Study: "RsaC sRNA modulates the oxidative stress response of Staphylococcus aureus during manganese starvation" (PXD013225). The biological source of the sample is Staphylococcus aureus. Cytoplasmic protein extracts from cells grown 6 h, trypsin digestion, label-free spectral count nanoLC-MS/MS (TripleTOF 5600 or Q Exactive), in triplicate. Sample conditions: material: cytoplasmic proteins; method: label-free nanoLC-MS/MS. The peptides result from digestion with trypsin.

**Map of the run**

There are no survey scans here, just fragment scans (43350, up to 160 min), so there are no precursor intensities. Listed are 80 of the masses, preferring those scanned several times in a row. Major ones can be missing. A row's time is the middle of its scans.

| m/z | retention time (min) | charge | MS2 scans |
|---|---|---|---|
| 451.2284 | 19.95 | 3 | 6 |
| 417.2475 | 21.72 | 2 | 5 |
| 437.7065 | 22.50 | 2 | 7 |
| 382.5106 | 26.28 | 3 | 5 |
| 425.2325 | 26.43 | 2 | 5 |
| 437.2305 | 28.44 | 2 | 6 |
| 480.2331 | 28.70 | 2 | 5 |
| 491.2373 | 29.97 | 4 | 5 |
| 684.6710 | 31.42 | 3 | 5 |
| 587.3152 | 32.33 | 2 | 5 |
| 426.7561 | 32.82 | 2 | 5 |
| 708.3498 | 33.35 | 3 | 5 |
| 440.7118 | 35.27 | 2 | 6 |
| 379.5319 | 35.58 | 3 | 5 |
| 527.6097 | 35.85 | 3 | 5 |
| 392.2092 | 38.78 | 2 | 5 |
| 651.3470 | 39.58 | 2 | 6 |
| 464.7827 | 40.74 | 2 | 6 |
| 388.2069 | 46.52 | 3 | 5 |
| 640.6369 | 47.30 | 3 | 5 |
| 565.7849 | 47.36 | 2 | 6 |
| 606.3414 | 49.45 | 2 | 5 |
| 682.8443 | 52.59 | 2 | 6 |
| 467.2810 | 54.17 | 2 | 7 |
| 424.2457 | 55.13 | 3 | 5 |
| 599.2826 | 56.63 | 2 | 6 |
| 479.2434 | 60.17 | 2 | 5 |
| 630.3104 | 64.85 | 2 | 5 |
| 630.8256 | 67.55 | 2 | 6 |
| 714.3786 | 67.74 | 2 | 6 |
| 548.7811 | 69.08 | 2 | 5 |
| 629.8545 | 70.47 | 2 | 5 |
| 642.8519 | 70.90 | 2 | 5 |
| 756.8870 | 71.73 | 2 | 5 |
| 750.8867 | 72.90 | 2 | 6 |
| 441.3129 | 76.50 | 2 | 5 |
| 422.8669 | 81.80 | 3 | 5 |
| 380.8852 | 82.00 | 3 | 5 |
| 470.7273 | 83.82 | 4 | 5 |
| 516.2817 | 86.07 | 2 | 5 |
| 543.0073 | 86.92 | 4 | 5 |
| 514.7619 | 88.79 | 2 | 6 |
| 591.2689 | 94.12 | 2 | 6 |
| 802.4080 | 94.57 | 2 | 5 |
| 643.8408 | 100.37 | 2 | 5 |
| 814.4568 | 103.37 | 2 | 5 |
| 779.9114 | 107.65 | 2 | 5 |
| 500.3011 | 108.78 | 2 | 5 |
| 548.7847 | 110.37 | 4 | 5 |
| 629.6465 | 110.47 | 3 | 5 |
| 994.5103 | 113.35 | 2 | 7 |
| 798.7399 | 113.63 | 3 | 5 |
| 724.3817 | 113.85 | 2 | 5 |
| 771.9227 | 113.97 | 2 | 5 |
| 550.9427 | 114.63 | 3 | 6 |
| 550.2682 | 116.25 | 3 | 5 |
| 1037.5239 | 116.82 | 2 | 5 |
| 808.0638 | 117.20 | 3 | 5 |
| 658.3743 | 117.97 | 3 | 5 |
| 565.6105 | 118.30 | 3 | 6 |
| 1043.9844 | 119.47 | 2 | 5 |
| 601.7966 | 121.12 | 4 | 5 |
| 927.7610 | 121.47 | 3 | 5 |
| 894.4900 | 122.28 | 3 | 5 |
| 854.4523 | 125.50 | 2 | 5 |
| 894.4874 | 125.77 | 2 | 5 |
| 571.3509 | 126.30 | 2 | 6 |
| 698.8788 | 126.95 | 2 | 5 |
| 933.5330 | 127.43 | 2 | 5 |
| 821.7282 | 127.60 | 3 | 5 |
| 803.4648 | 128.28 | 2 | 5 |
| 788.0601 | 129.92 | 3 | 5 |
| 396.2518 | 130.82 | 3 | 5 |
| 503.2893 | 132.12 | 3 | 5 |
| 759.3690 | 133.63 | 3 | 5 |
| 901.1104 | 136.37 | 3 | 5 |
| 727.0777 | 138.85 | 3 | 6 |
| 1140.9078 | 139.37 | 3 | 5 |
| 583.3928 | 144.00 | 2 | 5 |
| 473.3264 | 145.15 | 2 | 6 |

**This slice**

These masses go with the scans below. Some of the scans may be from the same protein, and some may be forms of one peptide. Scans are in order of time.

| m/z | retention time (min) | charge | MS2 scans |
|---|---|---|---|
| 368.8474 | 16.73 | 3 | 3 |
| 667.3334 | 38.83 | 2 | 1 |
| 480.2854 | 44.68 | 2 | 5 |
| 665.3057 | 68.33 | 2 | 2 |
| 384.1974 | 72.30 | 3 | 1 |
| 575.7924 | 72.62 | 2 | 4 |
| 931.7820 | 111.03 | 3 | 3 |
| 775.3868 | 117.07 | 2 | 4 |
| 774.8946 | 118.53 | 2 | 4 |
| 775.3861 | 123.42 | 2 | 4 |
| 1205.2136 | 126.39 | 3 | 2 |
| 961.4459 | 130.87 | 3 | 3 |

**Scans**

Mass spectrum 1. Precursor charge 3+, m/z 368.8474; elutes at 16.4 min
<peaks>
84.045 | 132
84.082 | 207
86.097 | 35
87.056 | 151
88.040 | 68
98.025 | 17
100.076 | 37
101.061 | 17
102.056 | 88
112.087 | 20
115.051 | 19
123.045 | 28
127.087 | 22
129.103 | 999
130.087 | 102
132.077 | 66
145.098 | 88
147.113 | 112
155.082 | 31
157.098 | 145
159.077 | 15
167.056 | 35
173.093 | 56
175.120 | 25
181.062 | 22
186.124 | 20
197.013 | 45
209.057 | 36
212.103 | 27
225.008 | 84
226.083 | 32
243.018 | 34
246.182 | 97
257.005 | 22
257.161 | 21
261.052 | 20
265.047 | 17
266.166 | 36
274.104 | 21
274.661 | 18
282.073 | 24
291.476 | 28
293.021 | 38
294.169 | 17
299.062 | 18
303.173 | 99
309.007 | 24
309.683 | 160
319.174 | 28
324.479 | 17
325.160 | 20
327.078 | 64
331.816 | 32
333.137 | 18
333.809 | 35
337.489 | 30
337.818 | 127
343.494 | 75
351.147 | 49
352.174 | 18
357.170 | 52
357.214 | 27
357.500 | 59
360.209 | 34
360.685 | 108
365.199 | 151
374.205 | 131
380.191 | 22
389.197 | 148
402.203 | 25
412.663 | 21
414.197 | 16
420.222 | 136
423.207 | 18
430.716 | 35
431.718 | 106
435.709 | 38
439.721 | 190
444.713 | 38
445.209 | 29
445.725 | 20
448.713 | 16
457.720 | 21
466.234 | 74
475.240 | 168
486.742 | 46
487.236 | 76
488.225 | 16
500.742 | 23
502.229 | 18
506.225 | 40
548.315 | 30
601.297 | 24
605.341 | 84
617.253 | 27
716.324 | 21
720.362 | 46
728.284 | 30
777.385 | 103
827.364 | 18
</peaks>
Proposed peptide: NQDESREVK
Estimated probability: 99%
Annotated peaks: 129.103 y1-18, 84.082 immonium K-17, 309.683 y5^2, 365.199 y6-18^2, 87.056 a1, 84.045 immonium E-18, 374.205 y6^2, 147.113 y1, 431.718 y7^2, 130.087 y1-17, 246.182 y2, 102.056 immonium E, 487.236 y8-17^2, 88.040 immonium D, 486.742 y8-18^2, 266.166 y4^2, 226.083 b2-17, 357.214 y3-18, 257.161 y4-18^2, 112.087 immonium R-17, 502.229 int ESRE, 423.207 y7-17^2

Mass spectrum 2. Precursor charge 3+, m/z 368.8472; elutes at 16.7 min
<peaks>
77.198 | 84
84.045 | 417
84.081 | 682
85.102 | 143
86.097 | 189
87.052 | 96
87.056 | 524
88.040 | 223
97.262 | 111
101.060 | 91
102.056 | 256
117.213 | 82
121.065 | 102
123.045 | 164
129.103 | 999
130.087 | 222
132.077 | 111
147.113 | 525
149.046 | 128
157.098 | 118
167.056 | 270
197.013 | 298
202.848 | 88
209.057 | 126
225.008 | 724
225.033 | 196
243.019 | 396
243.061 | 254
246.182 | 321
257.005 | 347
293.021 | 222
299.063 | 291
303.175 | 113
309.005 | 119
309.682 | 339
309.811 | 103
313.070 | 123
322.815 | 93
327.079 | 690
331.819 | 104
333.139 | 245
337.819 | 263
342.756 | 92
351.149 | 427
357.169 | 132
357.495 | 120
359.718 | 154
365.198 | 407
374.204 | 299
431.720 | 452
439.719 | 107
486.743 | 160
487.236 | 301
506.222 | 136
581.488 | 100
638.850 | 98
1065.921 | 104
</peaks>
Same precursor as scan 1 and at about the same time. Recurring here: that scan's y1, y2, y5^2, y6^2 and y7^2.
Proposed peptide: NQDESREVK
Estimated probability: 98%
Annotated peaks: 129.103 y1-18, 84.081 immonium K-17, 147.113 y1, 87.056 a1, 431.720 y7^2, 84.045 immonium E-18, 365.198 y6-18^2, 309.682 y5^2, 246.182 y2, 487.236 y8-17^2, 374.204 y6^2, 102.056 immonium E, 88.040 immonium D, 130.087 y1-17, 486.743 y8-18^2

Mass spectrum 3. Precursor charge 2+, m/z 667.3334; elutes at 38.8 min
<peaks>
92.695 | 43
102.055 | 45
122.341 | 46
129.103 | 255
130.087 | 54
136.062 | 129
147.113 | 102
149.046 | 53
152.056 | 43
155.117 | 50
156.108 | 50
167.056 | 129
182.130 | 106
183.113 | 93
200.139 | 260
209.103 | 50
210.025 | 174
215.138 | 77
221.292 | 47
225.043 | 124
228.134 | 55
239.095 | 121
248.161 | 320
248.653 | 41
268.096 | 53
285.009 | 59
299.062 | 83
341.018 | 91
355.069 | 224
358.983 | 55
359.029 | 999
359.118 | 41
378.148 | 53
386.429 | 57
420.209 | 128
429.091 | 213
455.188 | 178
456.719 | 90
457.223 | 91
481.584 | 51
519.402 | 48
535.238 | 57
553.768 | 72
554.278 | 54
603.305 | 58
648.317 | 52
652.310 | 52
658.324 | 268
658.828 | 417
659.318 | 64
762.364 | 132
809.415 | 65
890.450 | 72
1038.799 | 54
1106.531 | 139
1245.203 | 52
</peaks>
Proposed peptide: QVSEKNLDGDTK
Estimated probability: 99%
Annotated peaks: 658.828 precursor-17^2, 248.161 y2, 658.324 precursor-18^2, 200.139 a2, 129.103 y1-18, 1106.531 y10, 762.364 y7, 420.209 y4, 147.113 y1, 553.768 y10^2, 890.450 y8, 603.305 y11^2, 535.238 y5, 228.134 b2, 130.087 y1-17, 648.317 y6, 102.055 immonium E

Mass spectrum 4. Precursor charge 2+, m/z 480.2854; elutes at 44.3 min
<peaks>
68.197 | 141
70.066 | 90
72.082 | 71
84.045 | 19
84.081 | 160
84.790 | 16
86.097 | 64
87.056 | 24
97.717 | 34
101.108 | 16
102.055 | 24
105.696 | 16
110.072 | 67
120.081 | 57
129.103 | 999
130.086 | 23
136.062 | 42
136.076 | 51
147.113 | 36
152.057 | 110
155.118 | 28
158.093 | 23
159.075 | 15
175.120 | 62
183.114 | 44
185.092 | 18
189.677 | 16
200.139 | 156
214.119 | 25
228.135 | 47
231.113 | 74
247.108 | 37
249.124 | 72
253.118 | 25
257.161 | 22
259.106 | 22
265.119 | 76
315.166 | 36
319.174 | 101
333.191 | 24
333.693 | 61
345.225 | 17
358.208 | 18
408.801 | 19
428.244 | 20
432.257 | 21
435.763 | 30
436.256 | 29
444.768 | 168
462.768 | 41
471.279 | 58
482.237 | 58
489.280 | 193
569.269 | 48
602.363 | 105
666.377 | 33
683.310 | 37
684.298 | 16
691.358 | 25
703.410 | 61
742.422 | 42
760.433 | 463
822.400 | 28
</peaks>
Proposed peptide: AKGTIGSGLR
Estimated probability: 99%
Annotated peaks: 760.433 y8, 489.280 y5, 444.768 y9^2, 84.081 immonium K-17, 200.139 b2, 602.363 y6, 86.097 immonium L/I, 175.120 y1, 703.410 y7, 471.279 precursor-18^2, 183.114 b2-17, 742.422 y8-18, 315.166 int IGSG, 435.763 y9-18^2, 436.256 y9-17^2, 158.093 y1-17, 257.161 b3, 432.257 y4, 358.208 b4, 345.225 y3, 101.108 immonium K

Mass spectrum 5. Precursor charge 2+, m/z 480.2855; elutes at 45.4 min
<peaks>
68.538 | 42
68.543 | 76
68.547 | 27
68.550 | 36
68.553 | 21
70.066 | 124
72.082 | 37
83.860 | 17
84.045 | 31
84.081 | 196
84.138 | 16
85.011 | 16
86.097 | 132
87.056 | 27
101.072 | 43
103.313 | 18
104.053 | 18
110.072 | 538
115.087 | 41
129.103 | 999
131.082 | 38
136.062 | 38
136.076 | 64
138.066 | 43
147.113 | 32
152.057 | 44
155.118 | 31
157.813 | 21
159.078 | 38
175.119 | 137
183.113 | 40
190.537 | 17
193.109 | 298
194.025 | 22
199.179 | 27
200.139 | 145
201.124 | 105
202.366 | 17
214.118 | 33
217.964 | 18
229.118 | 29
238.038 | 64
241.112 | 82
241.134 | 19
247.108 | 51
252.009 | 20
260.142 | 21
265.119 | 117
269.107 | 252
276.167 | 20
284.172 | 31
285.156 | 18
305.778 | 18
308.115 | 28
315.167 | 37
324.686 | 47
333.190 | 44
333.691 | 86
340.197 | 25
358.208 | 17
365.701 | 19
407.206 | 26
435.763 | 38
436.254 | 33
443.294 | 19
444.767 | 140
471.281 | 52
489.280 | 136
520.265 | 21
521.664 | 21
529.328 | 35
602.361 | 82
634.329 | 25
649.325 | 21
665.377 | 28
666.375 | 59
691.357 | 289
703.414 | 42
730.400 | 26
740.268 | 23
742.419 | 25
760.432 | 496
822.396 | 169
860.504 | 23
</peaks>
The same precursor as scan 4. The peaks in common include that scan's b2, b4, y1, y5, y6, y7, y8 and y9^2.
Proposed peptide: AKGTIGSGLR
Estimated probability: 99%
Annotated peaks: 760.432 y8, 84.081 immonium K-17, 200.139 b2, 444.767 y9^2, 175.119 y1, 489.280 y5, 86.097 immonium L/I, 602.361 y6, 471.281 precursor-18^2, 703.414 y7, 183.113 b2-17, 435.763 y9-18^2, 315.167 int IGSG, 436.254 y9-17^2, 742.419 y8-18, 340.197 b4-18, 358.208 b4

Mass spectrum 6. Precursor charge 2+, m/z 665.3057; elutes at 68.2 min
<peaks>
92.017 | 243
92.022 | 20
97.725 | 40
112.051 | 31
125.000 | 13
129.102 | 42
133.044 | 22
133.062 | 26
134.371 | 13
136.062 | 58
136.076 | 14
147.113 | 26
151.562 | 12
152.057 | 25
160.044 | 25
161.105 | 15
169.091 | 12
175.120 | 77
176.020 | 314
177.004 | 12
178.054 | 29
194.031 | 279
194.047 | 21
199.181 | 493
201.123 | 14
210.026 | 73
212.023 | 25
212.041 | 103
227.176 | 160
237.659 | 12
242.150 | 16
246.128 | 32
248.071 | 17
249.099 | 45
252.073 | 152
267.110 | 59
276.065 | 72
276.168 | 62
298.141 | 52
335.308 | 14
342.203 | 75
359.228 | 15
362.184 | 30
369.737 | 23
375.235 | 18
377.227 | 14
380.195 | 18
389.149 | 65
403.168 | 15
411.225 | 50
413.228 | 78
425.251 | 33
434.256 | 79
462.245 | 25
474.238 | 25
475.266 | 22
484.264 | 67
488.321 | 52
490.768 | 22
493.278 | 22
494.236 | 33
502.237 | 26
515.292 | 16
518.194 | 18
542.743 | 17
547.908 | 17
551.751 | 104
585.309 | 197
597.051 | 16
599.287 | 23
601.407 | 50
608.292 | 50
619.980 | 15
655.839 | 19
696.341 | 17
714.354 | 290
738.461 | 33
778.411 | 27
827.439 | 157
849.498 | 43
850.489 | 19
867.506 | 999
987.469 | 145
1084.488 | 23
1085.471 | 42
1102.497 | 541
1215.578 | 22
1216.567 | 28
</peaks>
Proposed peptide: NLDGDTKM[+15.9949]YTR
Estimated probability: 55%
Annotated peaks: 1102.497 y9, 714.354 y5, 987.469 y8, 551.751 y9^2, 175.120 y1, 276.168 y2, 608.292 y10^2, 1085.471 y9-17, 494.236 y8^2, 599.287 y10-18^2, 1084.488 y9-18, 1215.578 y10, 542.743 y9-18^2, 136.076 immonium Y

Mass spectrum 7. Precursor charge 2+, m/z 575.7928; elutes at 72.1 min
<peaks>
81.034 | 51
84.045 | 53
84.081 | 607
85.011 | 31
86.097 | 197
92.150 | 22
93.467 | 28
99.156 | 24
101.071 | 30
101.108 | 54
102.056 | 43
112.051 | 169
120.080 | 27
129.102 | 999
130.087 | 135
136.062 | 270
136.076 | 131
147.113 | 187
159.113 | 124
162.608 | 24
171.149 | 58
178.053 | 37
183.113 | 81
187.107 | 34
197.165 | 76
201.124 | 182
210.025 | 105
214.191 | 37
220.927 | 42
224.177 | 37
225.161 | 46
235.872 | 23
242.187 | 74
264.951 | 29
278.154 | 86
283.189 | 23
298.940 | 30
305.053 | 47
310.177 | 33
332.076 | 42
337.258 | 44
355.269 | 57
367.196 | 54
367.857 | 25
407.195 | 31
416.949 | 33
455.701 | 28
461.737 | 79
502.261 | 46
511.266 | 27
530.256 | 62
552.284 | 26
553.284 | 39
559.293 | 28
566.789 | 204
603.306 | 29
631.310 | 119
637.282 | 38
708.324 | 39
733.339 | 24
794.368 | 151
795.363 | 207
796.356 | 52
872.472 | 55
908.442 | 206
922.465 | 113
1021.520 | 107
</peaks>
Proposed peptide: EVKYTYGYK
Estimated probability: 99%
Annotated peaks: 129.102 y1-18, 84.081 immonium K-17, 566.789 precursor-18^2, 147.113 y1, 201.124 a2, 794.368 y6, 130.087 y1-17, 136.076 immonium Y, 631.310 y5, 922.465 y7, 1021.520 y8, 461.737 y7^2, 530.256 y4, 101.108 immonium K, 367.196 y3, 84.045 immonium E-18, 502.261 b4-18, 102.056 a1, 310.177 y2, 603.306 b5-18, 511.266 y8^2
Probably mixed in: KLISATEEMK (2+, m/z 575.31): 242.187 b2, 278.154 y2, 355.269 b3, 407.195 y3, 637.282 y5, 708.324 y6, 872.472 b8, 908.442 y8

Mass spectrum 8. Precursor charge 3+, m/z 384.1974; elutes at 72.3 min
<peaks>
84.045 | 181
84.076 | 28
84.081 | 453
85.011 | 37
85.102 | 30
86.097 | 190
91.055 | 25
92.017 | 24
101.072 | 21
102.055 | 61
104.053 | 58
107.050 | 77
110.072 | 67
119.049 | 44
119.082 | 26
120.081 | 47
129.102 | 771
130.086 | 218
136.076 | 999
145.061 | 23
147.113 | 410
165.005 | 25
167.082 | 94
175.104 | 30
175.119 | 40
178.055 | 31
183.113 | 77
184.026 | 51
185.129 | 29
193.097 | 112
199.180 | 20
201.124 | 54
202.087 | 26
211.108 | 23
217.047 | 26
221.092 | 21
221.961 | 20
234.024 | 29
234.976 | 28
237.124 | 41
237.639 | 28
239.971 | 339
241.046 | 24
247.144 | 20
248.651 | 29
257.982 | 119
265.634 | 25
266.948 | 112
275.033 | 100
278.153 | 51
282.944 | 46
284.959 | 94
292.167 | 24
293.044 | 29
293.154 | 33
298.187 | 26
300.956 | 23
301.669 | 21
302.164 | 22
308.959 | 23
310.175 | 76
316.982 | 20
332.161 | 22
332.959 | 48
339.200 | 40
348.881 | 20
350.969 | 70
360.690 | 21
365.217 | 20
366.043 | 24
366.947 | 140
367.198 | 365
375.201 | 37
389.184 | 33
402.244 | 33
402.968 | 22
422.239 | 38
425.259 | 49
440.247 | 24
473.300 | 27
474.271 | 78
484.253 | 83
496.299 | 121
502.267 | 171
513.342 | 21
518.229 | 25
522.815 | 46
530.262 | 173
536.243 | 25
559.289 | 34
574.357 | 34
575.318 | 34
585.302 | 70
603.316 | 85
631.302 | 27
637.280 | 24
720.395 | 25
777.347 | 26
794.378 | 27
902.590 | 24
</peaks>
Same neutral mass as scan 7, in a different charge state and at about the same time. The peaks in common include scan 7's y1, y2, y3, y4, y5 and y6.
Proposed peptide: EVKYTYGYK
Estimated probability: 99%
Annotated peaks: 136.076 immonium Y, 129.102 y1-18, 84.081 immonium K-17, 147.113 y1, 367.198 y3, 130.086 y1-17, 84.045 immonium E-18, 530.262 y4, 502.267 b4-18, 603.316 b5-18, 310.175 y2, 102.055 a1, 201.124 a2, 339.200 b3-18, 293.154 y2-17, 631.302 y5, 794.378 y6, 777.347 y6-17, 265.634 y4^2, 292.167 y2-18, 211.108 b2-18, 302.164 b5-18^2

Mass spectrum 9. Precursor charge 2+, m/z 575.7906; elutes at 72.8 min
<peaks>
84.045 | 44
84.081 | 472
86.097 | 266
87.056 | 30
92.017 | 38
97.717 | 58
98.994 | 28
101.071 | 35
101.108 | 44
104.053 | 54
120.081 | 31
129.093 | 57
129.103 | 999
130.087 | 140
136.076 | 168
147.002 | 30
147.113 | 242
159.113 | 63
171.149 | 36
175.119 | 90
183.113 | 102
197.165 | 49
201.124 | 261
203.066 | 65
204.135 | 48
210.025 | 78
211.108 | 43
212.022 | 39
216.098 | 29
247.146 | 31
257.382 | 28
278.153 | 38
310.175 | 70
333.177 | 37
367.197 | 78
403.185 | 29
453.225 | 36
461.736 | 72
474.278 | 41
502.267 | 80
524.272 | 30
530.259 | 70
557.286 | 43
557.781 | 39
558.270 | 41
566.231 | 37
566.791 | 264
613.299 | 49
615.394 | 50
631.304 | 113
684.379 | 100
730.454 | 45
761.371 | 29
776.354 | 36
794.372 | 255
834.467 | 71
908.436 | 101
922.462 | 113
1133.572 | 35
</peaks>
The same neutral mass as scan 8, at another charge and at about the same time. The peaks in common include that scan's y1, y2, y3, y4, y5 and y6.
Proposed peptide: EVKYTYGYK
Estimated probability: 99%
Annotated peaks: 129.103 y1-18, 84.081 immonium K-17, 566.791 precursor-18^2, 201.124 a2, 794.372 y6, 147.113 y1, 136.076 immonium Y, 130.087 y1-17, 631.304 y5, 922.462 y7, 502.267 b4-18, 367.197 y3, 461.736 y7^2, 530.259 y4, 310.175 y2, 613.299 y5-18, 101.108 immonium K, 84.045 immonium E-18, 211.108 b2-18, 776.354 y6-18, 453.225 y7-17^2

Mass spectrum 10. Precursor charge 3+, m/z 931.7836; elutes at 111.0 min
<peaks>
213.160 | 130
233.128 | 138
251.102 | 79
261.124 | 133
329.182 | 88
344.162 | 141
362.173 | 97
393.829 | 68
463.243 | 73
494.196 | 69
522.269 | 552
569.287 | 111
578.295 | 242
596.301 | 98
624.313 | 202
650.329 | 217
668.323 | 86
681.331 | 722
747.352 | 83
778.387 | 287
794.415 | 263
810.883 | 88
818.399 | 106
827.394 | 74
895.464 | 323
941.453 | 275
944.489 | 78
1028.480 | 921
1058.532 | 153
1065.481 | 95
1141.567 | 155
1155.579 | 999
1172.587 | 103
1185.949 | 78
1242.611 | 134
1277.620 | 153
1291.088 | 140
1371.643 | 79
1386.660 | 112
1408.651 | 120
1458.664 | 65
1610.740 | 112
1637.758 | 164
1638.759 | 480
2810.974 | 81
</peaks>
Proposed peptide: GGLTGNITKESNYSETISYQQPSYR
Estimated probability: 99%
Annotated peaks: 1155.579 b12-17, 1028.480 y8, 522.269 y4, 778.387 y6, 941.453 y7, 578.295 b12-17^2, 650.329 y5, 1141.567 y9, 1058.532 b11, 1242.611 y10, 1172.587 b12, 596.301 b7-17, 329.182 b4, 668.323 b13^2, 1371.643 y11, 251.102 int YS, 1458.664 y12

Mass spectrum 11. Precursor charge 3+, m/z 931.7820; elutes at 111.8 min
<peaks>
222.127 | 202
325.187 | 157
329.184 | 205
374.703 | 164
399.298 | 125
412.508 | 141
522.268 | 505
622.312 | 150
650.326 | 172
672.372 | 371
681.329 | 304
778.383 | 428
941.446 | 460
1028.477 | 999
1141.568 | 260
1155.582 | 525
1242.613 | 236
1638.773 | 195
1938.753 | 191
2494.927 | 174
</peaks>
Same precursor as scan 10. Recurring here: that scan's b4, y4, y5, y6, y7, y8, y9 and y10.
Proposed peptide: GGLTGNITKESNYSETISYQQPSYR
Estimated probability: 90%
Annotated peaks: 1028.477 y8, 1155.582 b12-17, 522.268 y4, 941.446 y7, 778.383 y6, 1141.568 y9, 1242.613 y10, 329.184 b4, 650.326 y5

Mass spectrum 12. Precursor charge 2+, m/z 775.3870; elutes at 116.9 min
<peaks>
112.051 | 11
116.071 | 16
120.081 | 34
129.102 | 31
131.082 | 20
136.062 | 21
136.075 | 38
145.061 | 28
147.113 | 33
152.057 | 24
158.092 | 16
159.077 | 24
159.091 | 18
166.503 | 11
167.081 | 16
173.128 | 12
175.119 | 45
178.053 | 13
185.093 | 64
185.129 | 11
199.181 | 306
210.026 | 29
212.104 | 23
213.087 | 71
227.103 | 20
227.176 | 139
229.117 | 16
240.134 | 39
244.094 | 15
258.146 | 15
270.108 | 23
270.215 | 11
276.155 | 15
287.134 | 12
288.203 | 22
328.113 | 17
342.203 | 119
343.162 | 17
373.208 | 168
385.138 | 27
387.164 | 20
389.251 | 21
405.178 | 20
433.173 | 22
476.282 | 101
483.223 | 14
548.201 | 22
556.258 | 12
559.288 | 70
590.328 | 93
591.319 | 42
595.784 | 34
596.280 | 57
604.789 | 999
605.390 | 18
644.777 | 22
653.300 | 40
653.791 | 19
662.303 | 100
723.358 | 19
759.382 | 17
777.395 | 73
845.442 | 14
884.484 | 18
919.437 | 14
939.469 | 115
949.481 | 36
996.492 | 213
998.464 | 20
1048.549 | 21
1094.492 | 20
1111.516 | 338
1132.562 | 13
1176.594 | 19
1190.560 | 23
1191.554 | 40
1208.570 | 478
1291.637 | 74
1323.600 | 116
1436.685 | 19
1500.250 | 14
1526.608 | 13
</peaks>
Proposed peptide: ILDPN[+0.9840]GYWNSTLR
Estimated probability: 99%
Annotated peaks: 604.789 y10^2, 1208.570 y10, 1111.516 y9, 199.181 a2, 996.492 y8, 227.176 b2, 342.203 b3, 1323.600 y11, 939.469 y7, 476.282 y4, 662.303 y11^2, 590.328 y5, 213.087 int DP, 185.093 int DP-28, 596.280 y10-17^2, 175.119 y1, 1191.554 y10-17, 653.300 y11-18^2, 136.075 immonium Y, 595.784 y10-18^2, 385.138 int DPN[+0.9840]G, 1190.560 y10-18, 270.108 int PN[+0.9840]G, 433.173 int PN[+0.9840]GY, 288.203 y2, 389.251 y3, 1094.492 y9-17, 653.791 y11-17^2, 1436.685 y12, 159.091 immonium W, 328.113 int DPN[+0.9840], 759.382 y6-17, 158.092 y1-17, 229.117 int LD, 556.258 y9^2

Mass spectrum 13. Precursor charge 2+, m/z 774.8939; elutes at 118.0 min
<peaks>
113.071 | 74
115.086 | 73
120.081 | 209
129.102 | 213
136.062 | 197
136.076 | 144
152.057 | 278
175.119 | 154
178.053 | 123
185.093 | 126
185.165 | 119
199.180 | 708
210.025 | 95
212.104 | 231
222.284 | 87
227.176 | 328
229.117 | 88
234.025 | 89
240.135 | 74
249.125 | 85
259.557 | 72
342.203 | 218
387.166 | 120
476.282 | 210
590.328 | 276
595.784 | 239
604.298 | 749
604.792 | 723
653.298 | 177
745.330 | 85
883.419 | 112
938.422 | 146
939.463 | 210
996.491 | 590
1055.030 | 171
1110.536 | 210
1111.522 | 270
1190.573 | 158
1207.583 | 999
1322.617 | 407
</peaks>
Relative to scan 12, the neutral mass is about 0.99 Da lighter. Shared peaks include that scan's b2, b3, y1, y4, y5, y7 and y8. Shifted by that mass, divided by the ion's charge: scan 12's y9 to 1110.536, y10 to 1207.583, y10^2 to 604.298, y11 to 1322.617.
Proposed peptide: ILDPNGYWNSTLR
Estimated probability: 99%
Annotated peaks: 1207.583 y10, 604.298 y10^2, 199.180 a2, 996.491 y8, 1322.617 y11, 227.176 b2, 590.328 y5, 595.784 y10-17^2, 212.104 int PN, 342.203 b3, 476.282 y4, 1110.536 y9, 939.463 y7, 653.298 y11-17^2, 1190.573 y10-17, 175.119 y1, 136.076 immonium Y, 229.117 int LD

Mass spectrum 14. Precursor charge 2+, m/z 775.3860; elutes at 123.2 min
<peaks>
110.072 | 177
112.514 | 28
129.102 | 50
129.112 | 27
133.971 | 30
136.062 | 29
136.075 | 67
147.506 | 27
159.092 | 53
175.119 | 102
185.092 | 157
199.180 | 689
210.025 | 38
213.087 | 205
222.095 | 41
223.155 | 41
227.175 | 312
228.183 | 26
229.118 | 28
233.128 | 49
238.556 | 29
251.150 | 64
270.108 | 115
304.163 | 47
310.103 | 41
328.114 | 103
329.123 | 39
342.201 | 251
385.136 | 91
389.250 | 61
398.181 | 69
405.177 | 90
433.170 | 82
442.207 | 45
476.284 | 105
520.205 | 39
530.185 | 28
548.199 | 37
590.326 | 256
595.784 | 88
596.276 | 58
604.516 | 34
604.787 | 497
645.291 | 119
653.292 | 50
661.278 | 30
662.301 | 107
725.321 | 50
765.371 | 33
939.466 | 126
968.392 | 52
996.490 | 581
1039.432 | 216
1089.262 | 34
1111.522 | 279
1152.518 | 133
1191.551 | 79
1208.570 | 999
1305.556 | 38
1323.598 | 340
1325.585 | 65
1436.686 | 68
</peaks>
The same precursor as scan 12, but 6 min later. Shared peaks include scan 12's y7, y8, y9, y10, y10^2, y11, y11^2 and y12.
Proposed peptide: ILDPN[+0.9840]GYWNSTLR
Estimated probability: 99%
Annotated peaks: 1208.570 y10, 199.180 a2, 996.490 y8, 604.787 y10^2, 1323.598 y11, 227.175 b2, 1111.522 y9, 590.326 y5, 342.201 b3, 213.087 int DP, 185.092 int DP-28, 939.466 y7, 270.108 int PN[+0.9840]G, 662.301 y11^2, 476.284 y4, 328.114 int DPN[+0.9840], 175.119 y1, 385.136 int DPN[+0.9840]G, 595.784 y10-18^2, 433.170 int PN[+0.9840]GY, 1191.551 y10-17, 1436.686 y12, 136.075 immonium Y, 389.250 y3, 596.276 y10-17^2, 159.092 immonium W, 653.292 y11-18^2, 229.118 int LD, 129.112 immonium R

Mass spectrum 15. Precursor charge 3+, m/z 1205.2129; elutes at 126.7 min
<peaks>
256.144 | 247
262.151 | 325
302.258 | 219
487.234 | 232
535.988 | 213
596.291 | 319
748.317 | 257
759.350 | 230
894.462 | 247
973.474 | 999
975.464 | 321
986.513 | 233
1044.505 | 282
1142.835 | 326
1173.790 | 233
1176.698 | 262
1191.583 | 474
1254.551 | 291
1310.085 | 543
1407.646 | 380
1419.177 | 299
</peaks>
Proposed peptide: WPGSYSVSIQNVDDN[+0.9840]NNTNVTDFAPKNQDESR as its M+1 isotope
Estimated probability: 25%
Could also be: WPGSYSVSIQNVDDNN[+0.9840]NTNVTDFAPKNQDESR as its M+1 isotope (15%); WPGSYSVSIQN[+0.9840]VDDNNNTNVTDFAPKNQDESR as its M+1 isotope (15%); WPGSYSVSIQNVDDNNN[+0.9840]TNVTDFAPKNQDESR as its M+1 isotope (15%)
Annotated peaks (best match): 973.474 y8, 1310.085 y23-17^2, 1191.583 y10, 1407.646 y12, 262.151 y2, 975.464 y17^2, 596.291 y10^2, 1254.551 y22^2, 1044.505 y9, 748.317 y6, 256.144 a2, 487.234 y8^2, 759.350 b7-18

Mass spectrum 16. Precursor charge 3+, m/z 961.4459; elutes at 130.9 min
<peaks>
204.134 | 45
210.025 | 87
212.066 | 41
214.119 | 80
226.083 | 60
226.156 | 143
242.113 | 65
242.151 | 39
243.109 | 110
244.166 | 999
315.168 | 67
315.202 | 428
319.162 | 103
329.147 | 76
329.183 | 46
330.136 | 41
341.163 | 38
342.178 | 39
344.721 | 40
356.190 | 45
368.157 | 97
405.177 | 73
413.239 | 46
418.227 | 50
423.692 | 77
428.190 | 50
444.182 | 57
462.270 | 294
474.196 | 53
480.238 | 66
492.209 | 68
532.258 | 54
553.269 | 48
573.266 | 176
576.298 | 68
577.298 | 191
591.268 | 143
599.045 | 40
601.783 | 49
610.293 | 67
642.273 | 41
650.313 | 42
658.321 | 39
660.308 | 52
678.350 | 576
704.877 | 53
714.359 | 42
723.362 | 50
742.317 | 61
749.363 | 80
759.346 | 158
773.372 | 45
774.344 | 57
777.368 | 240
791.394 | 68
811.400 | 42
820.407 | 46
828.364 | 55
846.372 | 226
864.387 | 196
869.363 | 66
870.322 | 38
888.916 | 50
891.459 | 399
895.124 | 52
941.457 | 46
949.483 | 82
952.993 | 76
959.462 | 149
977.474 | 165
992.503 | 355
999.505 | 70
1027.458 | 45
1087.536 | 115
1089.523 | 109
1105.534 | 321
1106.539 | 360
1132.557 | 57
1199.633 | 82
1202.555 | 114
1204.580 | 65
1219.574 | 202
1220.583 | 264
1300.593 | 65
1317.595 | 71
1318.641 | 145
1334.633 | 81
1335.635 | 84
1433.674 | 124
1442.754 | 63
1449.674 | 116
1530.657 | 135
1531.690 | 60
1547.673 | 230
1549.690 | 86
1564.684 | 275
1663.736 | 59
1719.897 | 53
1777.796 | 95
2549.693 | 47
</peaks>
Proposed peptide: WPGSYSVSIQNVDDNNNTNVTDFAPK
Estimated probability: 85%
Could also be: PWGSYSVSIQNVDDNNNTNVTDFAPK (15%)
Two adjacent residues could be the other way round.
Annotated peaks (best match): 244.166 y2, 678.350 y6, 315.202 y3, 891.459 y8, 1106.539 y10, 992.503 y9, 1105.534 b10, 462.270 y4, 1564.684 y14, 1220.583 y11, 777.368 b7, 1547.673 y14-17, 846.372 b8-18, 1219.574 b11, 864.387 b8, 577.298 y5, 977.474 b9, 759.346 b7-18, 959.462 b9-18, 1318.641 b12, 226.156 y2-18, 1433.674 b13, 1449.674 y13, 1087.536 b10-18, 1202.555 b11-17, 243.109 int QN, 1089.523 y10-17, 1777.796 y16, 1335.635 y12 isotope, 949.483 a9, 1334.633 y12, 214.119 int NV, 749.363 a7, 329.147 int NVD, 405.177 int PGSY, 1317.595 y12-17, 492.209 int PGSYS, 315.168 int TNV, 242.113 int PGS, 1531.690 b14-17, 1663.736 y15, 444.182 int NNNT, 774.344 y14-17^2, 428.190 b4, 329.183 int SIQ, 356.190 int IQN, 242.151 int IQ, 342.178 int QNV, 341.163 b3

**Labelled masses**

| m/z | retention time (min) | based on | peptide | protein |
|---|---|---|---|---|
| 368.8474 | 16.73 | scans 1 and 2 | NQDESREVK | SAV2004 |
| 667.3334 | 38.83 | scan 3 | QVSEKNLDGDTK | a variant or close relative of SAV2004 |
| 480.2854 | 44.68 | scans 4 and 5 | AKGTIGSGLR | SAV2004 |
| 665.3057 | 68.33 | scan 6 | NLDGDTKM[+15.9949]YTR (uncertain) | SAV2004, if the peptide is right |
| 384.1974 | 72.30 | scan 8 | EVKYTYGYK | SAV2004 |
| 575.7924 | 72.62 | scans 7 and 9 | EVKYTYGYK | SAV2004 |
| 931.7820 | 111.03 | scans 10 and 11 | GGLTGNITKESNYSETISYQQPSYR | SAV2004 |
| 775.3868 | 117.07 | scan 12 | ILDPN[+0.9840]GYWNSTLR | SAV2004 |
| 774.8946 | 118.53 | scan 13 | ILDPNGYWNSTLR | SAV2004 |
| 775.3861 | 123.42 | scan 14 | ILDPN[+0.9840]GYWNSTLR | SAV2004 |
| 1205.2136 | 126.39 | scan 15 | WPGSYSVSIQNVDDN[+0.9840]NNTNVTDFAPKNQDESR as its M+1 isotope (only a guess) | SAV2004, if the peptide is right |
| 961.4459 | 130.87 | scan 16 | WPGSYSVSIQNVDDNNNTNVTDFAPK | SAV2004 |

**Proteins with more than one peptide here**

- Scans 1, 2, 3, 4, 5, 7, 8, 9, 10, 11, 12, 13, 14 and 16: 7 peptides of Uncharacterized leukocidin-like protein 1 (SAV2004, Q99SN8) or of its close relatives. Scans 6 and 15 may belong here too.